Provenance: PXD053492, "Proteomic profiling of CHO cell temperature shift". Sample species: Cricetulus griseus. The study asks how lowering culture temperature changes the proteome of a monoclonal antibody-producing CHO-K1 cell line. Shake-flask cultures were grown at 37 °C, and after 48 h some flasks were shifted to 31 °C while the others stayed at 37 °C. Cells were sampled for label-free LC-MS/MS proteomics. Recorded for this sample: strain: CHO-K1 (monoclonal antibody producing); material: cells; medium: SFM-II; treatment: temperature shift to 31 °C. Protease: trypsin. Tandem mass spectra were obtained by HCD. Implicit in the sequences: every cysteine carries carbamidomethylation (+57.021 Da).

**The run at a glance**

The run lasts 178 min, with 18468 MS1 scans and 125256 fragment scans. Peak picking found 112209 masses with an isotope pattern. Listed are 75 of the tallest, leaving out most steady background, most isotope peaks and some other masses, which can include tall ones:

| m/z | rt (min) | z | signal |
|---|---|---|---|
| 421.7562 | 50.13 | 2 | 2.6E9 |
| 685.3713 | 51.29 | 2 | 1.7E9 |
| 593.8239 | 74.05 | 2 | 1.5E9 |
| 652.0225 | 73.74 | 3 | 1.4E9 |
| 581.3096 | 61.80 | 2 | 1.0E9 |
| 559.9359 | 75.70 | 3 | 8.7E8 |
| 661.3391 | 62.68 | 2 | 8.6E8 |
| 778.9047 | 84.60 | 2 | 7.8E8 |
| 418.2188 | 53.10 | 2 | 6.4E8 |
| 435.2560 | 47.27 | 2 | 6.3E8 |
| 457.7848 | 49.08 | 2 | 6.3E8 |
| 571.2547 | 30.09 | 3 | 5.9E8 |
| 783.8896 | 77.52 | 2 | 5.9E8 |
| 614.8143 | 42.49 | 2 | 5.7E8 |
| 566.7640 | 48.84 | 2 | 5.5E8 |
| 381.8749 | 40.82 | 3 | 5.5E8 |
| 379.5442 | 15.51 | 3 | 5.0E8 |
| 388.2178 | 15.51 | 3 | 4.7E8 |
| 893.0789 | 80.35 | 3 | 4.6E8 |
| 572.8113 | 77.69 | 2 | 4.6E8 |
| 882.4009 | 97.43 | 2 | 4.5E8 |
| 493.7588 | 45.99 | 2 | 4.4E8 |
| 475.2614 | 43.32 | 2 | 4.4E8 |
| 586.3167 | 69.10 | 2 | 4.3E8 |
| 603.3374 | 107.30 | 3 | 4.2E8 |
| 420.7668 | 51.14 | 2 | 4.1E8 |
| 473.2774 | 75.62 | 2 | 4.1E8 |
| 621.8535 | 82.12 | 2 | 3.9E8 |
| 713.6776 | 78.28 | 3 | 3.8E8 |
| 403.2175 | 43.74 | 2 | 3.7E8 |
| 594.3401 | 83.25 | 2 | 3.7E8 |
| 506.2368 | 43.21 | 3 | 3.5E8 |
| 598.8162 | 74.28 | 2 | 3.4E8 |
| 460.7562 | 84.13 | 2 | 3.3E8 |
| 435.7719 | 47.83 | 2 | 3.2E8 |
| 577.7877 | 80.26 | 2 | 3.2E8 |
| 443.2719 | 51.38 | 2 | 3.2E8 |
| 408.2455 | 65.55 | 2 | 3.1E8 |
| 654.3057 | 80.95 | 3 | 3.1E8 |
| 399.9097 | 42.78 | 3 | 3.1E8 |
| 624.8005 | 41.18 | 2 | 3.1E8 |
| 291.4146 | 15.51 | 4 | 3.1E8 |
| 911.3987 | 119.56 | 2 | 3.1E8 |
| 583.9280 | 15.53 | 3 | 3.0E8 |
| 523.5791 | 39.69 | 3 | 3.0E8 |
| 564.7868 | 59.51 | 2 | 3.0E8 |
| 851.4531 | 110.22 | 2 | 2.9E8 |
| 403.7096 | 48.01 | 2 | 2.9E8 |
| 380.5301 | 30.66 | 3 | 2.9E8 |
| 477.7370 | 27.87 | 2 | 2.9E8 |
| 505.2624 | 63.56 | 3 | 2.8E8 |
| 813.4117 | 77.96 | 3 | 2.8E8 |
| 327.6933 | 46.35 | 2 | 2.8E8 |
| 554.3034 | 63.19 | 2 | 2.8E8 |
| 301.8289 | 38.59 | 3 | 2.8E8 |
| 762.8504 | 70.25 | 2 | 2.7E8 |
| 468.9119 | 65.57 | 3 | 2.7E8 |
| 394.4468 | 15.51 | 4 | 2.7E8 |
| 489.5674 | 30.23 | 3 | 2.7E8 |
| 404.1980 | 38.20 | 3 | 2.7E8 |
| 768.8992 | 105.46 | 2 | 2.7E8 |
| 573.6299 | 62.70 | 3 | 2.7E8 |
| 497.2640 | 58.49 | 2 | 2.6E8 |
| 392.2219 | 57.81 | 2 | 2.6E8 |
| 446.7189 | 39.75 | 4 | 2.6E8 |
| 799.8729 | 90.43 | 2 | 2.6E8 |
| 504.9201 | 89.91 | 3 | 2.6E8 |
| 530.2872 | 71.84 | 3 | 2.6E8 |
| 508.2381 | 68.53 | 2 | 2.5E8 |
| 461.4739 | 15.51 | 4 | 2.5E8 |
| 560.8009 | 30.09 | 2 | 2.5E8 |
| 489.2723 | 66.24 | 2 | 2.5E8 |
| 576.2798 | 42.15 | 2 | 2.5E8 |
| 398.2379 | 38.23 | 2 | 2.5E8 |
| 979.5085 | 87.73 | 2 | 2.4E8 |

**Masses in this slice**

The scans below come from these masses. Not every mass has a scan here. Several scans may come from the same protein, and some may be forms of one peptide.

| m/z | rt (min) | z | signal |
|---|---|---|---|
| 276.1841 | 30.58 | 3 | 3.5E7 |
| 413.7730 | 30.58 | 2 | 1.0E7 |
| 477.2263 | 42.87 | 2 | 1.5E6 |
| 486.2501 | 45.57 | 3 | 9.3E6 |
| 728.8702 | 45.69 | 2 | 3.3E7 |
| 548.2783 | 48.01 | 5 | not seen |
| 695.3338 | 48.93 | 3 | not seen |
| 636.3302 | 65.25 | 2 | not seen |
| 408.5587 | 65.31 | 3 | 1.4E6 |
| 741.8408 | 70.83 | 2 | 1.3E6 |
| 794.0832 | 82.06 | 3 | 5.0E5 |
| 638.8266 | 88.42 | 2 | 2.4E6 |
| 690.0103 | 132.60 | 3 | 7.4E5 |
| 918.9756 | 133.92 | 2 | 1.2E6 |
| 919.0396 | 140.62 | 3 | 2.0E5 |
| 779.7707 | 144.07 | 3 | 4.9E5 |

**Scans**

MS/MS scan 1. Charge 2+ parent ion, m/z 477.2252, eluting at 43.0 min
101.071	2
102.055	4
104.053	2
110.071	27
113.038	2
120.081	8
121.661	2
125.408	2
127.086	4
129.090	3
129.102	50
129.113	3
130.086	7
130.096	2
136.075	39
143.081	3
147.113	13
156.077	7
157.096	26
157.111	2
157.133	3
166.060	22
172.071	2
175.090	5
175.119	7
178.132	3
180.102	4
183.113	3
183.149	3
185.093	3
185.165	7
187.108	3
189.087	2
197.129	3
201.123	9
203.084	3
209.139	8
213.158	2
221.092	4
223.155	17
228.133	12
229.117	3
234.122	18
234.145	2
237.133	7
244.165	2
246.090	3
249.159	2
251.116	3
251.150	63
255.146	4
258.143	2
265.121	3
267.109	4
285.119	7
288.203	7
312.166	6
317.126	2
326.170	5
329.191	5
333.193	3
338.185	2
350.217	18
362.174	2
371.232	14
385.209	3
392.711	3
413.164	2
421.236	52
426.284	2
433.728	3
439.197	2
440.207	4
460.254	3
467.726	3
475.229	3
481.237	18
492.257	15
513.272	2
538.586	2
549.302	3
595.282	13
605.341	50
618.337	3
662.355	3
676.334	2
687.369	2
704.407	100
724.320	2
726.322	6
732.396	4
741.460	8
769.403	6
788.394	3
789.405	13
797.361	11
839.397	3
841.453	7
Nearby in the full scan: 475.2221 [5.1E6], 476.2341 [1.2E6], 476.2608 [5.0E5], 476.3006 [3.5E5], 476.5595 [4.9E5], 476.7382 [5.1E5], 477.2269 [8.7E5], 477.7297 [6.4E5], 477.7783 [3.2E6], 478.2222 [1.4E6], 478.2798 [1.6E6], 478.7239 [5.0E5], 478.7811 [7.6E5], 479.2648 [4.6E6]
Candidate peptides:
1) GVAMNPVEH: 99%
Fragment ions: 102.06 [imm E], 104.05 [imm M], 110.07 [imm H], 129.10 [a2], 156.08 [y1], 157.10 [b2], 228.13 [b3], 267.11 [y2-H2O], 285.12 [y2], 317.13 [internal AMN], 326.17 [internal PVE], 440.21 [y8-NH3^2], 481.24 [y4], 595.28 [y5], 726.32 [y6], 797.36 [y7]

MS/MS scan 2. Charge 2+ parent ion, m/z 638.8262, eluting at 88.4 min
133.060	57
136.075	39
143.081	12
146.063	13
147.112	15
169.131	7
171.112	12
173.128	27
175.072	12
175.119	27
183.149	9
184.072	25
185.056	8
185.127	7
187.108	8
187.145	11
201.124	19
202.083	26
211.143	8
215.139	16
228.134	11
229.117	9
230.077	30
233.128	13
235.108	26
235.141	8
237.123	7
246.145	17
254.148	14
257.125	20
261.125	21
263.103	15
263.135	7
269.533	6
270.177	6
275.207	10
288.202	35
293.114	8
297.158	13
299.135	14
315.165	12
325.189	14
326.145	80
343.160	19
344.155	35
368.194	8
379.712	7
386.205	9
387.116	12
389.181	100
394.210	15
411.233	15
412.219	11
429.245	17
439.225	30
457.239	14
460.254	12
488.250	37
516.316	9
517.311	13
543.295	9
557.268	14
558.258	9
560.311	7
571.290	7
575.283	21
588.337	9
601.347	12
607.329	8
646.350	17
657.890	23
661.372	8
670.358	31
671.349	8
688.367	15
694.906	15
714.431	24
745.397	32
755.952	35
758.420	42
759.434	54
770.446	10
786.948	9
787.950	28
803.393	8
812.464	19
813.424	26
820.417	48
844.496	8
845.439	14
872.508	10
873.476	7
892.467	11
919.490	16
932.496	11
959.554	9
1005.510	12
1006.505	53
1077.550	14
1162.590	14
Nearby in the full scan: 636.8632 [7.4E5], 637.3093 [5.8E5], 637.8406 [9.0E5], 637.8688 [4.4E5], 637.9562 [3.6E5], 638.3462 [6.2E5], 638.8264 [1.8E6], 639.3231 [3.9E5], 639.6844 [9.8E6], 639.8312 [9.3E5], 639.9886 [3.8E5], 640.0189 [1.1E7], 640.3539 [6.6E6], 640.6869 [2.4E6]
Candidate peptides: unassigned

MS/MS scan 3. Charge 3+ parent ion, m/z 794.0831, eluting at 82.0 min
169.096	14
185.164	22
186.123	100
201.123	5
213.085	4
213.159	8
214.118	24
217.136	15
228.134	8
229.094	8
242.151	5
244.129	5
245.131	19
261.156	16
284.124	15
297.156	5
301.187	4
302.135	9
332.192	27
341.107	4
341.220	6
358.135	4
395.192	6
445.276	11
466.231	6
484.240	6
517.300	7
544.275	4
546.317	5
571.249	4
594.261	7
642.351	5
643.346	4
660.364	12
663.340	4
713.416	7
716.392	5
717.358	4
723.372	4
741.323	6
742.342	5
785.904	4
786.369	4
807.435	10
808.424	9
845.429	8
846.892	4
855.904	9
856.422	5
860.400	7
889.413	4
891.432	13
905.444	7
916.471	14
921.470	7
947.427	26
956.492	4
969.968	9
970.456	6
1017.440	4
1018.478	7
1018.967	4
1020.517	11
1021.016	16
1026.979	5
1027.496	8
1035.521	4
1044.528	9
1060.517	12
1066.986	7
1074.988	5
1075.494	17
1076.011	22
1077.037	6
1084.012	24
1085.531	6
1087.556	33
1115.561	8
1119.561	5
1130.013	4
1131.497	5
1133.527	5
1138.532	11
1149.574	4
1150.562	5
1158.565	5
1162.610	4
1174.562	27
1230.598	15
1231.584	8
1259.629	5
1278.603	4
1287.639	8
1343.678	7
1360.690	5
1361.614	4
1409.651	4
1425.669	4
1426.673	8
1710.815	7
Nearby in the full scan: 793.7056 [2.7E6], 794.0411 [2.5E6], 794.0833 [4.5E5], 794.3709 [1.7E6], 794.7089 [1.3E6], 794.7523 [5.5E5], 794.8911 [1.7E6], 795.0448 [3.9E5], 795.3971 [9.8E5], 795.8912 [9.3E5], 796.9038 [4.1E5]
Candidate peptides:
1) VLQSNIEHVQLYENPVLQEK: 90%
Fragment ions: 185.16 [a2], 213.16 [b2], 341.22 [b3], 517.30 [y4], 713.42 [y6], 921.47 [b8], 956.49 [y8], 1020.52 [y17^2], 1021.02 [y17^2 isotope], 1044.53 [b18-NH3^2], 1076.01 [y18-NH3^2], 1119.56 [y9], 1343.68 [y11-NH3], 1360.69 [y11]
Probable co-eluting peptide: NVNNEVHFFENNNFNTIANK, 3+, precursor 793.71. Ions: 214.12 [b2], 261.16 [y2], 332.19 [y3], 445.28 [y4], 546.32 [y5], 660.36 [y6], 807.44 [y7], 1035.52 [y9], 1278.60 [y11], 1425.67 [y12]

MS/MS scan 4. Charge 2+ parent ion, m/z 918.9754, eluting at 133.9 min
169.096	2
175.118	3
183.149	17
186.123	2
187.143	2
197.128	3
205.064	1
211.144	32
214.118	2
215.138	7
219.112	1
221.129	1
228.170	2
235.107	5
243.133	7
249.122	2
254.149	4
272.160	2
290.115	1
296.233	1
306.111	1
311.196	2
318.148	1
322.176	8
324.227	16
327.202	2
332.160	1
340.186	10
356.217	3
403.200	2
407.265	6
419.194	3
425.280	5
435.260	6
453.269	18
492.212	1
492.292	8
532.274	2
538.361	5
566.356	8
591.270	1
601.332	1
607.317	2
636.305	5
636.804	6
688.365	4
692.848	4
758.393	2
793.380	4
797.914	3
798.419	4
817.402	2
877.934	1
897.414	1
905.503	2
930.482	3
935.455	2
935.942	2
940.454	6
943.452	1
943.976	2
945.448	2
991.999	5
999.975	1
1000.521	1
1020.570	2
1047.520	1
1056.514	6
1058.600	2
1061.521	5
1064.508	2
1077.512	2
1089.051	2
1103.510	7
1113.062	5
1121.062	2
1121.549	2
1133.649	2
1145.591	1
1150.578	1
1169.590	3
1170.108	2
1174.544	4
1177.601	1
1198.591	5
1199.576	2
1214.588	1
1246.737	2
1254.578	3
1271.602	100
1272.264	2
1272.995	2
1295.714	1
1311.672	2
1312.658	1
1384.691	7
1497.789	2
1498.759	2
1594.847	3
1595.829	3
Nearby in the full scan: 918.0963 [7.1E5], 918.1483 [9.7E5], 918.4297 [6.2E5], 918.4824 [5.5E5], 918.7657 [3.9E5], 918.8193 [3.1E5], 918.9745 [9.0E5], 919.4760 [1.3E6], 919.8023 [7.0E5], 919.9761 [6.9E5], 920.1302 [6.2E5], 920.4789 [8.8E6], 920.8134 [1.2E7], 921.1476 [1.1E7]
Candidate peptides:
1) ELPLLPAYFGEDGIFR: 99%
Fragment ions: 169.10 [internal PA], 175.12 [y1], 183.15 [internal LP-CO], 211.14 [internal LP], 215.14 [a2], 235.11 [internal AY], 243.13 [b2], 322.18 [b3-H2O], 324.23 [internal LPL], 332.16 [internal PAY], 340.19 [b3], 435.26 [b4-H2O], 453.27 [b4], 492.29 [y4], 538.36 [a5], 566.36 [b5], 607.32 [y5], 636.31 [y11^2], 636.80 [y11^2 isotope], 692.85 [y12^2], 793.38 [y7], 797.91 [y14^2], 798.42 [y14^2 isotope], 940.45 [y8], 1103.51 [y9], 1174.54 [y10], 1254.58 [y11-NH3], 1271.60 [y11], 1384.69 [y12], 1497.79 [y13]
Probable co-eluting peptide: ITGM[+15.9949]LLEIDNSELLHMLESPESLR, 3+, precursor 919.46. Ions: 272.16 [b3], 419.19 [b4], 601.33 [y5], 688.37 [y6], 817.40 [y7], 930.48 [y8], 1061.52 [y9], 1198.59 [y10], 1311.67 [y11]

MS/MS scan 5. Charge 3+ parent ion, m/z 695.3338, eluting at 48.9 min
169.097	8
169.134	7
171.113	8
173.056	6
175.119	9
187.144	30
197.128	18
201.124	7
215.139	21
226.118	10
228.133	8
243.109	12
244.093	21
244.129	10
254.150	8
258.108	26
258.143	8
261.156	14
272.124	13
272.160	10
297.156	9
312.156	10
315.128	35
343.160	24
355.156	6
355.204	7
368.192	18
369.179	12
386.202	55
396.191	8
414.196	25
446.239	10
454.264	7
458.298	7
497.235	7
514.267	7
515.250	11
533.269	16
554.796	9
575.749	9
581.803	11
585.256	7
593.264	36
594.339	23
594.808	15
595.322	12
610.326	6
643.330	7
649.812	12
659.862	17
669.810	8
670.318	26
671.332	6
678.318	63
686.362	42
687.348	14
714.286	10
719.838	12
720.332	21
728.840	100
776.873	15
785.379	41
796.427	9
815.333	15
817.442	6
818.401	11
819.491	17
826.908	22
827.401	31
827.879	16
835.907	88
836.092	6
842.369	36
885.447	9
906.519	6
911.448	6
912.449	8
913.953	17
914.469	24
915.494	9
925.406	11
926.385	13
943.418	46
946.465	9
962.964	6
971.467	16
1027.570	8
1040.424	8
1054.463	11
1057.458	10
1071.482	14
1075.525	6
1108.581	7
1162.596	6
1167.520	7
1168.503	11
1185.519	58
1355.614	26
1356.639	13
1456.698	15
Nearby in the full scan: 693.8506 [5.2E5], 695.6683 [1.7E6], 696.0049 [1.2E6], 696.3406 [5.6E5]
Candidate peptides:
1) AADGVTLTGINQTGDHSGQNK: 99%
Fragment ions: 171.11 [internal GI], 173.06 [internal DG], 187.14 [internal TL-CO], 197.13 [internal TL-H2O], 201.12 [internal VT], 215.14 [internal TL], 228.13 [internal IN], 243.11 [internal NQ], 244.09 [internal ADG], 244.13 [y2-NH3], 254.15 [internal LTG-H2O], 258.11 [b3], 258.14 [internal GVT], 261.16 [y2], 272.12 [internal DGV], 272.16 [internal LTG], 315.13 [b4], 343.16 [internal ADGV], 386.20 [a5], 396.19 [b5-H2O], 414.20 [b5], 446.24 [y4], 497.24 [b6-H2O], 515.25 [b6], 533.27 [y5], 593.26 [y11^2], 610.33 [b7-H2O], 649.81 [y12^2], 669.81 [y13-NH3^2], 670.32 [y6], 678.32 [y13^2], 719.84 [y14-H2O^2], 720.33 [y14-NH3^2], 728.84 [y14^2], 776.87 [y15-NH3^2], 785.38 [y15^2], 826.91 [y16-H2O^2], 827.40 [y16-NH3^2], 835.91 [y16^2], 842.37 [y8], 885.45 [y17^2], 913.95 [y18^2], 925.41 [y9-H2O], 926.39 [y9-NH3], 943.42 [y9], 962.96 [y19-NH3^2], 971.47 [y19^2], 1054.46 [y10-NH3], 1071.48 [y10], 1167.52 [y11-H2O], 1168.50 [y11-NH3], 1185.52 [y11], 1355.61 [y13], 1456.70 [y14]

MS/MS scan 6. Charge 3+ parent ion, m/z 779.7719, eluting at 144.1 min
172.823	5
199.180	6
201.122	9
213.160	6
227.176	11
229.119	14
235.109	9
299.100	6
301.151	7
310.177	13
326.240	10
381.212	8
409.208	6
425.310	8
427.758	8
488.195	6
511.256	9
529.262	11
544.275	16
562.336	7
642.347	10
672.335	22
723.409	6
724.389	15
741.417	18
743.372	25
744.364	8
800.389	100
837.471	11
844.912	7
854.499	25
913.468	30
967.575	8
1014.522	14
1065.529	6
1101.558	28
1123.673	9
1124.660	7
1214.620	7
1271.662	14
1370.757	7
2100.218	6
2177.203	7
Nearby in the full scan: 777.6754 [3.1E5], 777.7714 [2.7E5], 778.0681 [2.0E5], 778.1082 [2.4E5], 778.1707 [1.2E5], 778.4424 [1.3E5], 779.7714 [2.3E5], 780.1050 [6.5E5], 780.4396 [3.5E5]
Candidate peptides:
1) IDNSVLVLIVGLSTIGAGAYAYK: 99%
Fragment ions: 199.18 [internal LI-CO], 201.12 [a2], 213.16 [internal VL], 227.18 [internal LI], 229.12 [b2], 235.11 [internal AY], 301.15 [internal NSV], 310.18 [y2], 381.21 [y3], 425.31 [internal VLVL], 511.26 [b5-H2O], 529.26 [b5], 544.28 [y4], 642.35 [b6], 672.34 [y6], 723.41 [b7-H2O], 724.39 [b7-NH3], 741.42 [b7], 743.37 [y7], 800.39 [y8], 837.47 [b8-NH3], 854.50 [b8], 913.47 [y9], 967.58 [b9], 1014.52 [y10], 1101.56 [y11], 1123.67 [b11], 1214.62 [y12], 1271.66 [y13], 1370.76 [y14]

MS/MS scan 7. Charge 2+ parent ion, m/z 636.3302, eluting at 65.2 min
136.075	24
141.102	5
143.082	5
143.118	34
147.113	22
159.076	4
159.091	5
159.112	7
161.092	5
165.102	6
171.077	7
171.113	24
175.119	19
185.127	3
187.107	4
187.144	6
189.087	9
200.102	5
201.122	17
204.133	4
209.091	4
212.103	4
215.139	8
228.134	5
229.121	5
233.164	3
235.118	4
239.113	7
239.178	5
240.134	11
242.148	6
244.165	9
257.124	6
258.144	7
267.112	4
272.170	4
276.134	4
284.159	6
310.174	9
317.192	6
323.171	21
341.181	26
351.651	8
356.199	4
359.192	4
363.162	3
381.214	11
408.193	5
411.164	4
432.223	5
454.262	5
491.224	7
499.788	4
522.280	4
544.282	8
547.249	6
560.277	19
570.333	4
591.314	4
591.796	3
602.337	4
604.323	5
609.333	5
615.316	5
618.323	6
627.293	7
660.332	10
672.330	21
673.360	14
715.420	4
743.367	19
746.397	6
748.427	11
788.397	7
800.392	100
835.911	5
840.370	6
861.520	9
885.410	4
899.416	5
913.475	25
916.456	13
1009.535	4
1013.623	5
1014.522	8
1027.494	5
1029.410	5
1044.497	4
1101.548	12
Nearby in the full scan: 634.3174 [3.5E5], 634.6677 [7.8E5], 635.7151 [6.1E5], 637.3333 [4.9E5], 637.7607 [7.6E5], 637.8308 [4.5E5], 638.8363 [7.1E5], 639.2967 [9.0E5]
Compared with scan 6, the neutral mass is about 1065.65 Da lighter. Shared peaks include that scan's y3, y4, y6, y7, y8, y9, y10 and y11.
Candidate peptides:
1) GLSTIGAGAYAYK: 99%
Fragment ions: 136.08 [imm Y], 143.12 [a2], 147.11 [y1], 161.09 [internal ST-CO], 171.08 [internal ST-H2O], 171.11 [b2], 187.14 [internal TI-CO], 189.09 [internal ST], 200.10 [internal AGA], 201.12 [internal LS], 215.14 [internal TI], 240.13 [b3-H2O], 242.15 [internal IGA], 257.12 [internal GAGA], 258.14 [b3], 310.17 [y2], 341.18 [b4-H2O], 359.19 [b4], 363.16 [internal AGAY], 381.21 [y3], 454.26 [b5-H2O], 544.28 [y4], 615.32 [y5], 672.33 [y6], 743.37 [y7], 800.39 [y8], 913.48 [y9], 1014.52 [y10], 1101.55 [y11]

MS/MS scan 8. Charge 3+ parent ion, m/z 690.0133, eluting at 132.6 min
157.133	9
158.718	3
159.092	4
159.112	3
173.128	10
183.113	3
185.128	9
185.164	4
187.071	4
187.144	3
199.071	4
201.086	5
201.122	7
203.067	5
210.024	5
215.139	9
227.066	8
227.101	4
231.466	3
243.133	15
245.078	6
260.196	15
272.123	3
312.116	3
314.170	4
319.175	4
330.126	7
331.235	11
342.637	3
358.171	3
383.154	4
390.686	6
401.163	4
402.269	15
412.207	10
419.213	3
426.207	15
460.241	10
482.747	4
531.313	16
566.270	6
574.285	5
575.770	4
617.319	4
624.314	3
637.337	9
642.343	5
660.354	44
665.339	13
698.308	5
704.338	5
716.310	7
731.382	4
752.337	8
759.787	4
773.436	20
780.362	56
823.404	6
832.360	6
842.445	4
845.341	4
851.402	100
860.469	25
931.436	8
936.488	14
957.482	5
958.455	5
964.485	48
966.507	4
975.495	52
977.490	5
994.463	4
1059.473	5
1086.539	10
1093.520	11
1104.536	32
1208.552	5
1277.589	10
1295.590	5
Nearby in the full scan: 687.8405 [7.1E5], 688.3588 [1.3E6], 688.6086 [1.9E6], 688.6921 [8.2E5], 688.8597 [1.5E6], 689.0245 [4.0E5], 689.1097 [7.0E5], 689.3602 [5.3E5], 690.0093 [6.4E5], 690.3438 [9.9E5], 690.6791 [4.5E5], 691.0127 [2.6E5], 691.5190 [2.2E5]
Candidate peptides:
1) FRDFVDALEDSLEEAALK: 99%
Fragment ions: 157.13 [internal AL-CO], 173.13 [internal SL-CO], 183.11 [internal SL-H2O], 185.13 [internal AL], 187.07 [internal DA], 201.09 [internal EA], 201.12 [internal SL], 203.07 [internal DS], 215.14 [internal LE-CO], 227.07 [internal ED-H2O], 243.13 [internal LE], 245.08 [internal ED], 260.20 [y2], 272.12 [internal EAA], 312.12 [internal EEA-H2O], 314.17 [internal ALE], 330.13 [internal EEA], 331.24 [y3], 390.69 [b6^2], 401.16 [internal EEAA], 402.27 [y4], 426.21 [b7^2], 482.75 [b8^2], 531.31 [y5], 566.27 [b4], 642.34 [y6-H2O], 660.35 [y6], 665.34 [b5], 773.44 [y7], 780.36 [b6], 823.40 [a7], 851.40 [b7], 860.47 [y8], 936.49 [a8], 957.48 [y9-H2O], 964.49 [b8], 975.50 [y9], 1093.52 [b9], 1104.54 [y10], 1208.55 [b10], 1295.59 [b11]

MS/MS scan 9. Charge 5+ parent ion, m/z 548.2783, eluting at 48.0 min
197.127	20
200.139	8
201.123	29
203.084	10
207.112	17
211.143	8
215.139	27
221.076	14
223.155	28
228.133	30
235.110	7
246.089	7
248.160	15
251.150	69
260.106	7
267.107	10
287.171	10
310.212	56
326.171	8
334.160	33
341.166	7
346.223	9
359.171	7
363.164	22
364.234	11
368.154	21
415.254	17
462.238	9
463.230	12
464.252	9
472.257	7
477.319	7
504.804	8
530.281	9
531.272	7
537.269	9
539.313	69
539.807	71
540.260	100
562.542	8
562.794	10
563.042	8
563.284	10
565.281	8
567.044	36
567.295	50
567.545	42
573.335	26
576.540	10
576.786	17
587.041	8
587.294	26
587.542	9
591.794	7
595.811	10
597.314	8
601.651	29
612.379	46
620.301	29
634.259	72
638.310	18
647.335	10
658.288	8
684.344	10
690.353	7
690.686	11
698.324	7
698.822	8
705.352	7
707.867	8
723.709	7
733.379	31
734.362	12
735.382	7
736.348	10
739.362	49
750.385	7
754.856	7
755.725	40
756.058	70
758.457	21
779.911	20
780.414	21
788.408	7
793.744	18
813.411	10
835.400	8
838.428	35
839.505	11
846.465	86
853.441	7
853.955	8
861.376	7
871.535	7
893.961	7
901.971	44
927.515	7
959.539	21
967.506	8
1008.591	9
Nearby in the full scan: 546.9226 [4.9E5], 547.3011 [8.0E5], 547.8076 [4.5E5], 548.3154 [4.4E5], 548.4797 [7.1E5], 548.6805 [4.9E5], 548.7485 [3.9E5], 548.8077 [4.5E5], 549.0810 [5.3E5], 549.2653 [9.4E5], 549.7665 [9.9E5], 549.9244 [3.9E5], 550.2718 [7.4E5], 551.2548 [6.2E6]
Candidate peptides:
1) GVAMNPVEHPFGGGNHQHIGKPSTIR: 90%
Fragment ions: 200.14 [a3], 228.13 [b3], 287.17 [y5^2], 341.17 [b4-H2O], 359.17 [b4], 504.80 [y9^2], 573.34 [y5], 601.65 [y17^3], 647.34 [y18^3], 690.35 [y19^3], 690.69 [y19^3 isotope], 755.73 [y21^3], 756.06 [y21^3 isotope], 758.46 [y7], 779.91 [y15^2], 780.41 [y15^2 isotope], 793.74 [y22^3], 853.44 [y16^2], 871.54 [y8], 901.97 [y17^2], 1008.59 [y9]
Probable co-eluting peptide: HLLIGVSSDR, 2+, precursor 548.80. Ions: 251.15 [b2], 364.23 [b3], 477.32 [b4], 620.30 [y6], 733.38 [y7], 846.47 [y8]

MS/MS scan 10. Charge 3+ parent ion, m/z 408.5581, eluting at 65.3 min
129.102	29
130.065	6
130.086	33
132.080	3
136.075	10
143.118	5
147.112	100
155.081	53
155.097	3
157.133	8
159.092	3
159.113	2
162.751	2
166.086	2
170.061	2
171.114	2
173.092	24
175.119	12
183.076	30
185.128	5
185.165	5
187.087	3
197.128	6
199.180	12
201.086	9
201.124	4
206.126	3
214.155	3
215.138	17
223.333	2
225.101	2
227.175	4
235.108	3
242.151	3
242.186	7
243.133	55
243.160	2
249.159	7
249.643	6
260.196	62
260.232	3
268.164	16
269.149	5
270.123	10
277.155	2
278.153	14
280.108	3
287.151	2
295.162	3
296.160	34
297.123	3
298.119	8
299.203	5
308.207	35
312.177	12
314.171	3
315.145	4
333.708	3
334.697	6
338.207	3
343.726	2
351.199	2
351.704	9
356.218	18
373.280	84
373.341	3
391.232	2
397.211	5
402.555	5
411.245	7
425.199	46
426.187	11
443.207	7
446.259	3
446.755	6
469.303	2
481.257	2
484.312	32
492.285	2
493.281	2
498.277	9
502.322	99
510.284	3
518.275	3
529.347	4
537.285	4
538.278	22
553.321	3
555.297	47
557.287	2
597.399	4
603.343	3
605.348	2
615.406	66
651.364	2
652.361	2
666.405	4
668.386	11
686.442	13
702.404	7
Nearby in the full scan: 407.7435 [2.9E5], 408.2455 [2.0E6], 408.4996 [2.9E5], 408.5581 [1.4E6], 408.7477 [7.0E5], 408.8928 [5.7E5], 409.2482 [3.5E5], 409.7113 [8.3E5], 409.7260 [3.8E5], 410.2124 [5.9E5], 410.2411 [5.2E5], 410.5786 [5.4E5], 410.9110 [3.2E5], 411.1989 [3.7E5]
Candidate peptides:
1) QWQLLGSVHR: 99%
Fragment ions: 159.09 [imm W], 175.12 [y1], 206.13 [y3^2], 249.64 [y4^2], 269.15 [y5-H2O^2], 278.15 [y5^2], 287.15 [a2], 298.12 [b2-NH3], 312.18 [y2], 315.15 [b2], 334.70 [y6^2], 391.23 [y7^2], 402.56 [p-H2O^3], 411.25 [y3], 425.20 [b3-H2O], 443.21 [b3], 446.26 [y8-H2O^2], 446.76 [y8-NH3^2], 481.26 [y4-NH3], 498.28 [y4], 537.29 [y5-H2O], 538.28 [b4-H2O], 555.30 [y5], 651.36 [b5-H2O], 668.39 [y6]
Probable co-eluting peptide: EALELLK, 2+, precursor 408.25. Ions: 147.11 [y1], 201.09 [b2], 260.20 [y2], 314.17 [b3], 373.28 [y3], 502.32 [y4], 615.41 [y5], 686.44 [y6]

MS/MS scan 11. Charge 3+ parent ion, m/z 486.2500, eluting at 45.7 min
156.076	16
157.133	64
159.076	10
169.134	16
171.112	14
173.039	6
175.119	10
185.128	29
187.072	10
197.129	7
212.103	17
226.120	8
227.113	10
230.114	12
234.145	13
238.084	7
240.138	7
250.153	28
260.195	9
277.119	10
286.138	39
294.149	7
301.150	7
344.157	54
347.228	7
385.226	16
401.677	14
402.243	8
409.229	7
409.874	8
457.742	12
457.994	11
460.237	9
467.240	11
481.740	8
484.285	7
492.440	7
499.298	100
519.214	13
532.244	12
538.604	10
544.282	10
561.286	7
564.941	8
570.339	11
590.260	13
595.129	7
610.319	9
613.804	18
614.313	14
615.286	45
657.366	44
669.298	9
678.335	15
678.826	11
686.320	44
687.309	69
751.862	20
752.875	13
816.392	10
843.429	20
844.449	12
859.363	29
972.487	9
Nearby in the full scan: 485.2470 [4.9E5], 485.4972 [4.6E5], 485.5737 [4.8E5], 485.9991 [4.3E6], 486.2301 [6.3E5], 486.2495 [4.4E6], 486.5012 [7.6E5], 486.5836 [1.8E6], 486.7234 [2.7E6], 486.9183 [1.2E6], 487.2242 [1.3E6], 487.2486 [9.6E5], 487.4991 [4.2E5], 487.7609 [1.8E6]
Candidate peptides:
1) AIASAAEGESAPQVR: 99%
Fragment ions: 157.13 [a2], 175.12 [y1], 185.13 [b2], 212.10 [internal ASA-H2O], 230.11 [internal ASA], 250.15 [y4^2], 301.15 [internal ASAA], 402.24 [y3], 499.30 [y4], 570.34 [y5], 614.31 [b7], 657.37 [y6], 843.43 [y8]

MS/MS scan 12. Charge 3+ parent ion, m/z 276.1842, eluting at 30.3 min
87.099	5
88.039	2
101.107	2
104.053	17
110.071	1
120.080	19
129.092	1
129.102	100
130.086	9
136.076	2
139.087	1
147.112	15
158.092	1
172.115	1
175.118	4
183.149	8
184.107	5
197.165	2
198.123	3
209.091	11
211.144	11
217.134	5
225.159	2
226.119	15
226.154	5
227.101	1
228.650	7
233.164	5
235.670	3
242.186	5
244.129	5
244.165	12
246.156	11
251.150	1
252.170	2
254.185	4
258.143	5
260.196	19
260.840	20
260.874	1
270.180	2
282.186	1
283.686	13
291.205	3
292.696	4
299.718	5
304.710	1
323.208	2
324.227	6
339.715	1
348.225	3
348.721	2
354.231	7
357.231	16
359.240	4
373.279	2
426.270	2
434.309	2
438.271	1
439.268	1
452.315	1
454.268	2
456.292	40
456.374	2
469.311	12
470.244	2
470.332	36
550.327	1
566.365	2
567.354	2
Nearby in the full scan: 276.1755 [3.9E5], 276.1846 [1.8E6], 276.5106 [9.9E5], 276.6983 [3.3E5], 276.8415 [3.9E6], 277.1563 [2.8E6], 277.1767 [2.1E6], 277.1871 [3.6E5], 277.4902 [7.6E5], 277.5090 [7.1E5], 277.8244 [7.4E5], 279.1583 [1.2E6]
Candidate peptides:
1) IDKPILK: 98%
Fragment ions: 88.04 [imm D], 101.11 [imm K], 129.10 [y1-H2O], 130.09 [y1-NH3], 147.11 [y1], 235.67 [y4^2], 242.19 [y2-H2O], 260.20 [y2], 270.18 [p-H2O^3], 291.21 [y5-NH3^2], 299.72 [y5^2], 324.23 [internal PIL], 348.23 [y6-H2O^2], 348.72 [y6-NH3^2], 357.23 [y6^2], 373.28 [y3], 426.27 [a4], 454.27 [b4], 470.33 [y4], 550.33 [b5-NH3], 567.35 [b5]

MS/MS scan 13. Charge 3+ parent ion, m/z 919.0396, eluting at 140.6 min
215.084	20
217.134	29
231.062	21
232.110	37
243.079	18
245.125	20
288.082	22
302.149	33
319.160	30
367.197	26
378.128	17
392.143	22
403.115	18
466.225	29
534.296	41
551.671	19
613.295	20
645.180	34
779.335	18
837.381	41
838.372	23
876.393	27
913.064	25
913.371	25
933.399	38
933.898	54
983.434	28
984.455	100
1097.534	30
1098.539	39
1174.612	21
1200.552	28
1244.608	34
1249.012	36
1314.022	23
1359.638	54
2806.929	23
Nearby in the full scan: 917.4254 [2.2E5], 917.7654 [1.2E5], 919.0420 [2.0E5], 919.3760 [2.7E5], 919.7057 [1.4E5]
Candidate peptides:
1) QMGDDDEVDDFEDFIFSHFFGDK: 90%
Fragment ions: 231.06 [internal DD], 232.11 [a2], 243.08 [b2-NH3], 288.08 [internal GDD], 319.16 [y3], 378.13 [internal DDF], 392.14 [internal DFE], 466.23 [y4], 613.30 [y5], 645.18 [b6-NH3], 837.38 [y7], 913.37 [p-NH3^3], 933.40 [y15^2], 933.90 [y15^2 isotope], 984.46 [y8], 1097.53 [y9], 1098.54 [y9 isotope], 1244.61 [y10], 1314.02 [y22^2], 1359.64 [y11]

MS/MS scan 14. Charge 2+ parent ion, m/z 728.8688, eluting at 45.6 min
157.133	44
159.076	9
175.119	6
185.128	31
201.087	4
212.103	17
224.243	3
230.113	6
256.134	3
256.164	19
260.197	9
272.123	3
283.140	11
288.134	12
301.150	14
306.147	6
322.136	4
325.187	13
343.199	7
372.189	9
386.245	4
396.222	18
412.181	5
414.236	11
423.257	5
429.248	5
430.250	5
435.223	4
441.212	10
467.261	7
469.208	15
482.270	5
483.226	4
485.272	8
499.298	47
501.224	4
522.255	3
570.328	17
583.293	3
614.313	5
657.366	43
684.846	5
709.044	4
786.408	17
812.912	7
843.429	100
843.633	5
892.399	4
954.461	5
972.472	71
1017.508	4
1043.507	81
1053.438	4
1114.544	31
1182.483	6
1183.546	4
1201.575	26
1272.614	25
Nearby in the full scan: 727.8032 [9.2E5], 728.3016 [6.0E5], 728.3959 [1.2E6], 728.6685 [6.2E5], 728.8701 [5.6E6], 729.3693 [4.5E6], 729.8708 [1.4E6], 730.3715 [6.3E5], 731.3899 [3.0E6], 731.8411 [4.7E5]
Same neutral mass as scan 11, at another charge and at about the same time. Shared peaks include that scan's b2, b7, y1, y4, y5, y6 and y8.
Candidate peptides:
1) AIASAAEGESAPQVR: 99%
Fragment ions: 157.13 [a2], 159.08 [internal AS], 175.12 [y1], 185.13 [b2], 201.09 [internal AE], 212.10 [internal ASA-H2O], 230.11 [internal ASA], 256.16 [b3], 272.12 [internal AAE], 301.15 [internal ASAA], 325.19 [b4-H2O], 343.20 [b4], 396.22 [b5-H2O], 414.24 [b5], 467.26 [b6-H2O], 482.27 [y4-NH3], 485.27 [b6], 499.30 [y4], 522.26 [y10^2], 570.33 [y5], 614.31 [b7], 657.37 [y6], 684.85 [y14-NH3^2], 786.41 [y7], 843.43 [y8], 954.46 [y9-H2O], 972.47 [y9], 1043.51 [y10], 1114.54 [y11], 1183.55 [b13], 1201.58 [y12], 1272.61 [y13]

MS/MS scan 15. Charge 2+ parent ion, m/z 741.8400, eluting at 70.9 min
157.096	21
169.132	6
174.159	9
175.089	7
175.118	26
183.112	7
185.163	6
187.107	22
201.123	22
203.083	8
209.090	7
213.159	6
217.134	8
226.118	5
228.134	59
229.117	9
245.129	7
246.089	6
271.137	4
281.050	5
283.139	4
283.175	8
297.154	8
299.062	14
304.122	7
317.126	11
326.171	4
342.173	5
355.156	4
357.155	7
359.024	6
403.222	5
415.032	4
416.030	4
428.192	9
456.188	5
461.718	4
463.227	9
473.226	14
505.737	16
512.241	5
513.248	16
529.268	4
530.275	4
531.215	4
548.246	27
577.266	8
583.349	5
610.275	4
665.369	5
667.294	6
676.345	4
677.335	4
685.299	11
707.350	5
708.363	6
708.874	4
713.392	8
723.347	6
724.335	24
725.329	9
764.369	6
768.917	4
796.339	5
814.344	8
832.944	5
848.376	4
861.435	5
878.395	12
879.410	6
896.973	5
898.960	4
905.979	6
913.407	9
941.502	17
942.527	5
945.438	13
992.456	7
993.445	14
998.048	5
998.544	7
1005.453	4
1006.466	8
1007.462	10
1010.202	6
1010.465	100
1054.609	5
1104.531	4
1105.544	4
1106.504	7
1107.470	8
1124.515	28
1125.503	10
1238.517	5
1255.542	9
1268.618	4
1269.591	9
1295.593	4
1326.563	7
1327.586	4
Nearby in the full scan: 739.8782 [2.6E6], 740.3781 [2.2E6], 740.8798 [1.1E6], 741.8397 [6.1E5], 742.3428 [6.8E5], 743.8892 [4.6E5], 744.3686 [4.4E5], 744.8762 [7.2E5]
Relative to scan 1, the neutral mass is about 529.23 Da heavier. Recurring here: that scan's b2 and b3. Shifted by that mass: that scan's y1 to 685.30 (y7 here), y2 to 814.34 (y8 here), y4 to 1010.47 (y10 here), y5 to 1124.52 (y11 here), y6 to 1255.54 (y12 here).
Candidate peptides:
1) GVAMNPVEHPFGGGN: 99%
Fragment ions: 157.10 [b2], 228.13 [b3], 304.12 [y4], 317.13 [internal AMN], 326.17 [internal PVE], 456.19 [b5-NH3], 463.23 [internal PVEH], 473.23 [b5], 505.74 [y10^2], 531.22 [y6-NH3], 548.25 [y6], 610.28 [b12-NH3^2], 667.29 [b14-NH3^2], 685.30 [y7], 707.35 [internal PVEHPF], 796.34 [y8-H2O], 814.34 [y8], 913.41 [y9], 992.46 [y10-H2O], 993.45 [y10-NH3], 1010.47 [y10], 1106.50 [y11-H2O], 1107.47 [y11-NH3], 1124.52 [y11], 1238.52 [y12-NH3], 1255.54 [y12]

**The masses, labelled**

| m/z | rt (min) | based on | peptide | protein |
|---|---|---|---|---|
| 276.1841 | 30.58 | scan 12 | IDKPILK | Rpl8 |
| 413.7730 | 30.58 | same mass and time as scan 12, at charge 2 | IDKPILK | Rpl8 |
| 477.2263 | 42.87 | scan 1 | GVAMNPVEH | Rpl8 |
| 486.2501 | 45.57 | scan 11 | AIASAAEGESAPQVR | Apoptosis-inducing factor 1, mitochondrial (A0A061HZ30) |
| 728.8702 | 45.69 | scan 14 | AIASAAEGESAPQVR | Apoptosis-inducing factor 1, mitochondrial (A0A061HZ30) |
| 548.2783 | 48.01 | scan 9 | GVAMNPVEHPFGGGNHQHIGKPSTIR | Rpl8 |
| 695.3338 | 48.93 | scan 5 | AADGVTLTGINQTGDHSGQNK | Pacsin2 |
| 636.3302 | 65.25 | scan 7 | GLSTIGAGAYAYK | Apoptosis-inducing factor 1, mitochondrial (A0A061HZ30) |
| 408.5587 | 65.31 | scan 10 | QWQLLGSVHR | Pbxip1 |
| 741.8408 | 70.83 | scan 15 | GVAMNPVEHPFGGGN | Rpl8 |
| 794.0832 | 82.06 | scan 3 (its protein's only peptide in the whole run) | VLQSNIEHVQLYENPVLQEK | Ngly1 (rests on one peptide) |
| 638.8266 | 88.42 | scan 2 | unlabelled | - |
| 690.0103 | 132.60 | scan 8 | FRDFVDALEDSLEEAALK | Pbxip1 |
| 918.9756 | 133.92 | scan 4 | ELPLLPAYFGEDGIFR | Pbxip1 |
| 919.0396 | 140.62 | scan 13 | QMGDDDEVDDFEDFIFSHFFGDK | Pbxip1 |
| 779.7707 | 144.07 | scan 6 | IDNSVLVLIVGLSTIGAGAYAYK | Apoptosis-inducing factor 1, mitochondrial (A0A061HZ30) |

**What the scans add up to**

- Scans 1, 9, 12 and 15: 4 peptides of Large ribosomal subunit protein uL2 (Rpl8, A0A8C2QD22). These scans cover residues 182-188 and 208-233 of its 264 residues.
- Scans 4, 8, 10 and 13: 4 peptides of Pre-B-cell leukemia transcription factor-interacting protein 1 isoform X1 (Pbxip1, A0A9J7J9V7). These scans cover residues 401-410, 709-724 and 730-770 of its 805 residues.
- Scans 6, 7, 11 and 14: 3 peptides of Apoptosis-inducing factor 1, mitochondrial (H671_xg19977, A0A061HZ30). These scans cover residues 84-106 and 133-147 of its 633 residues.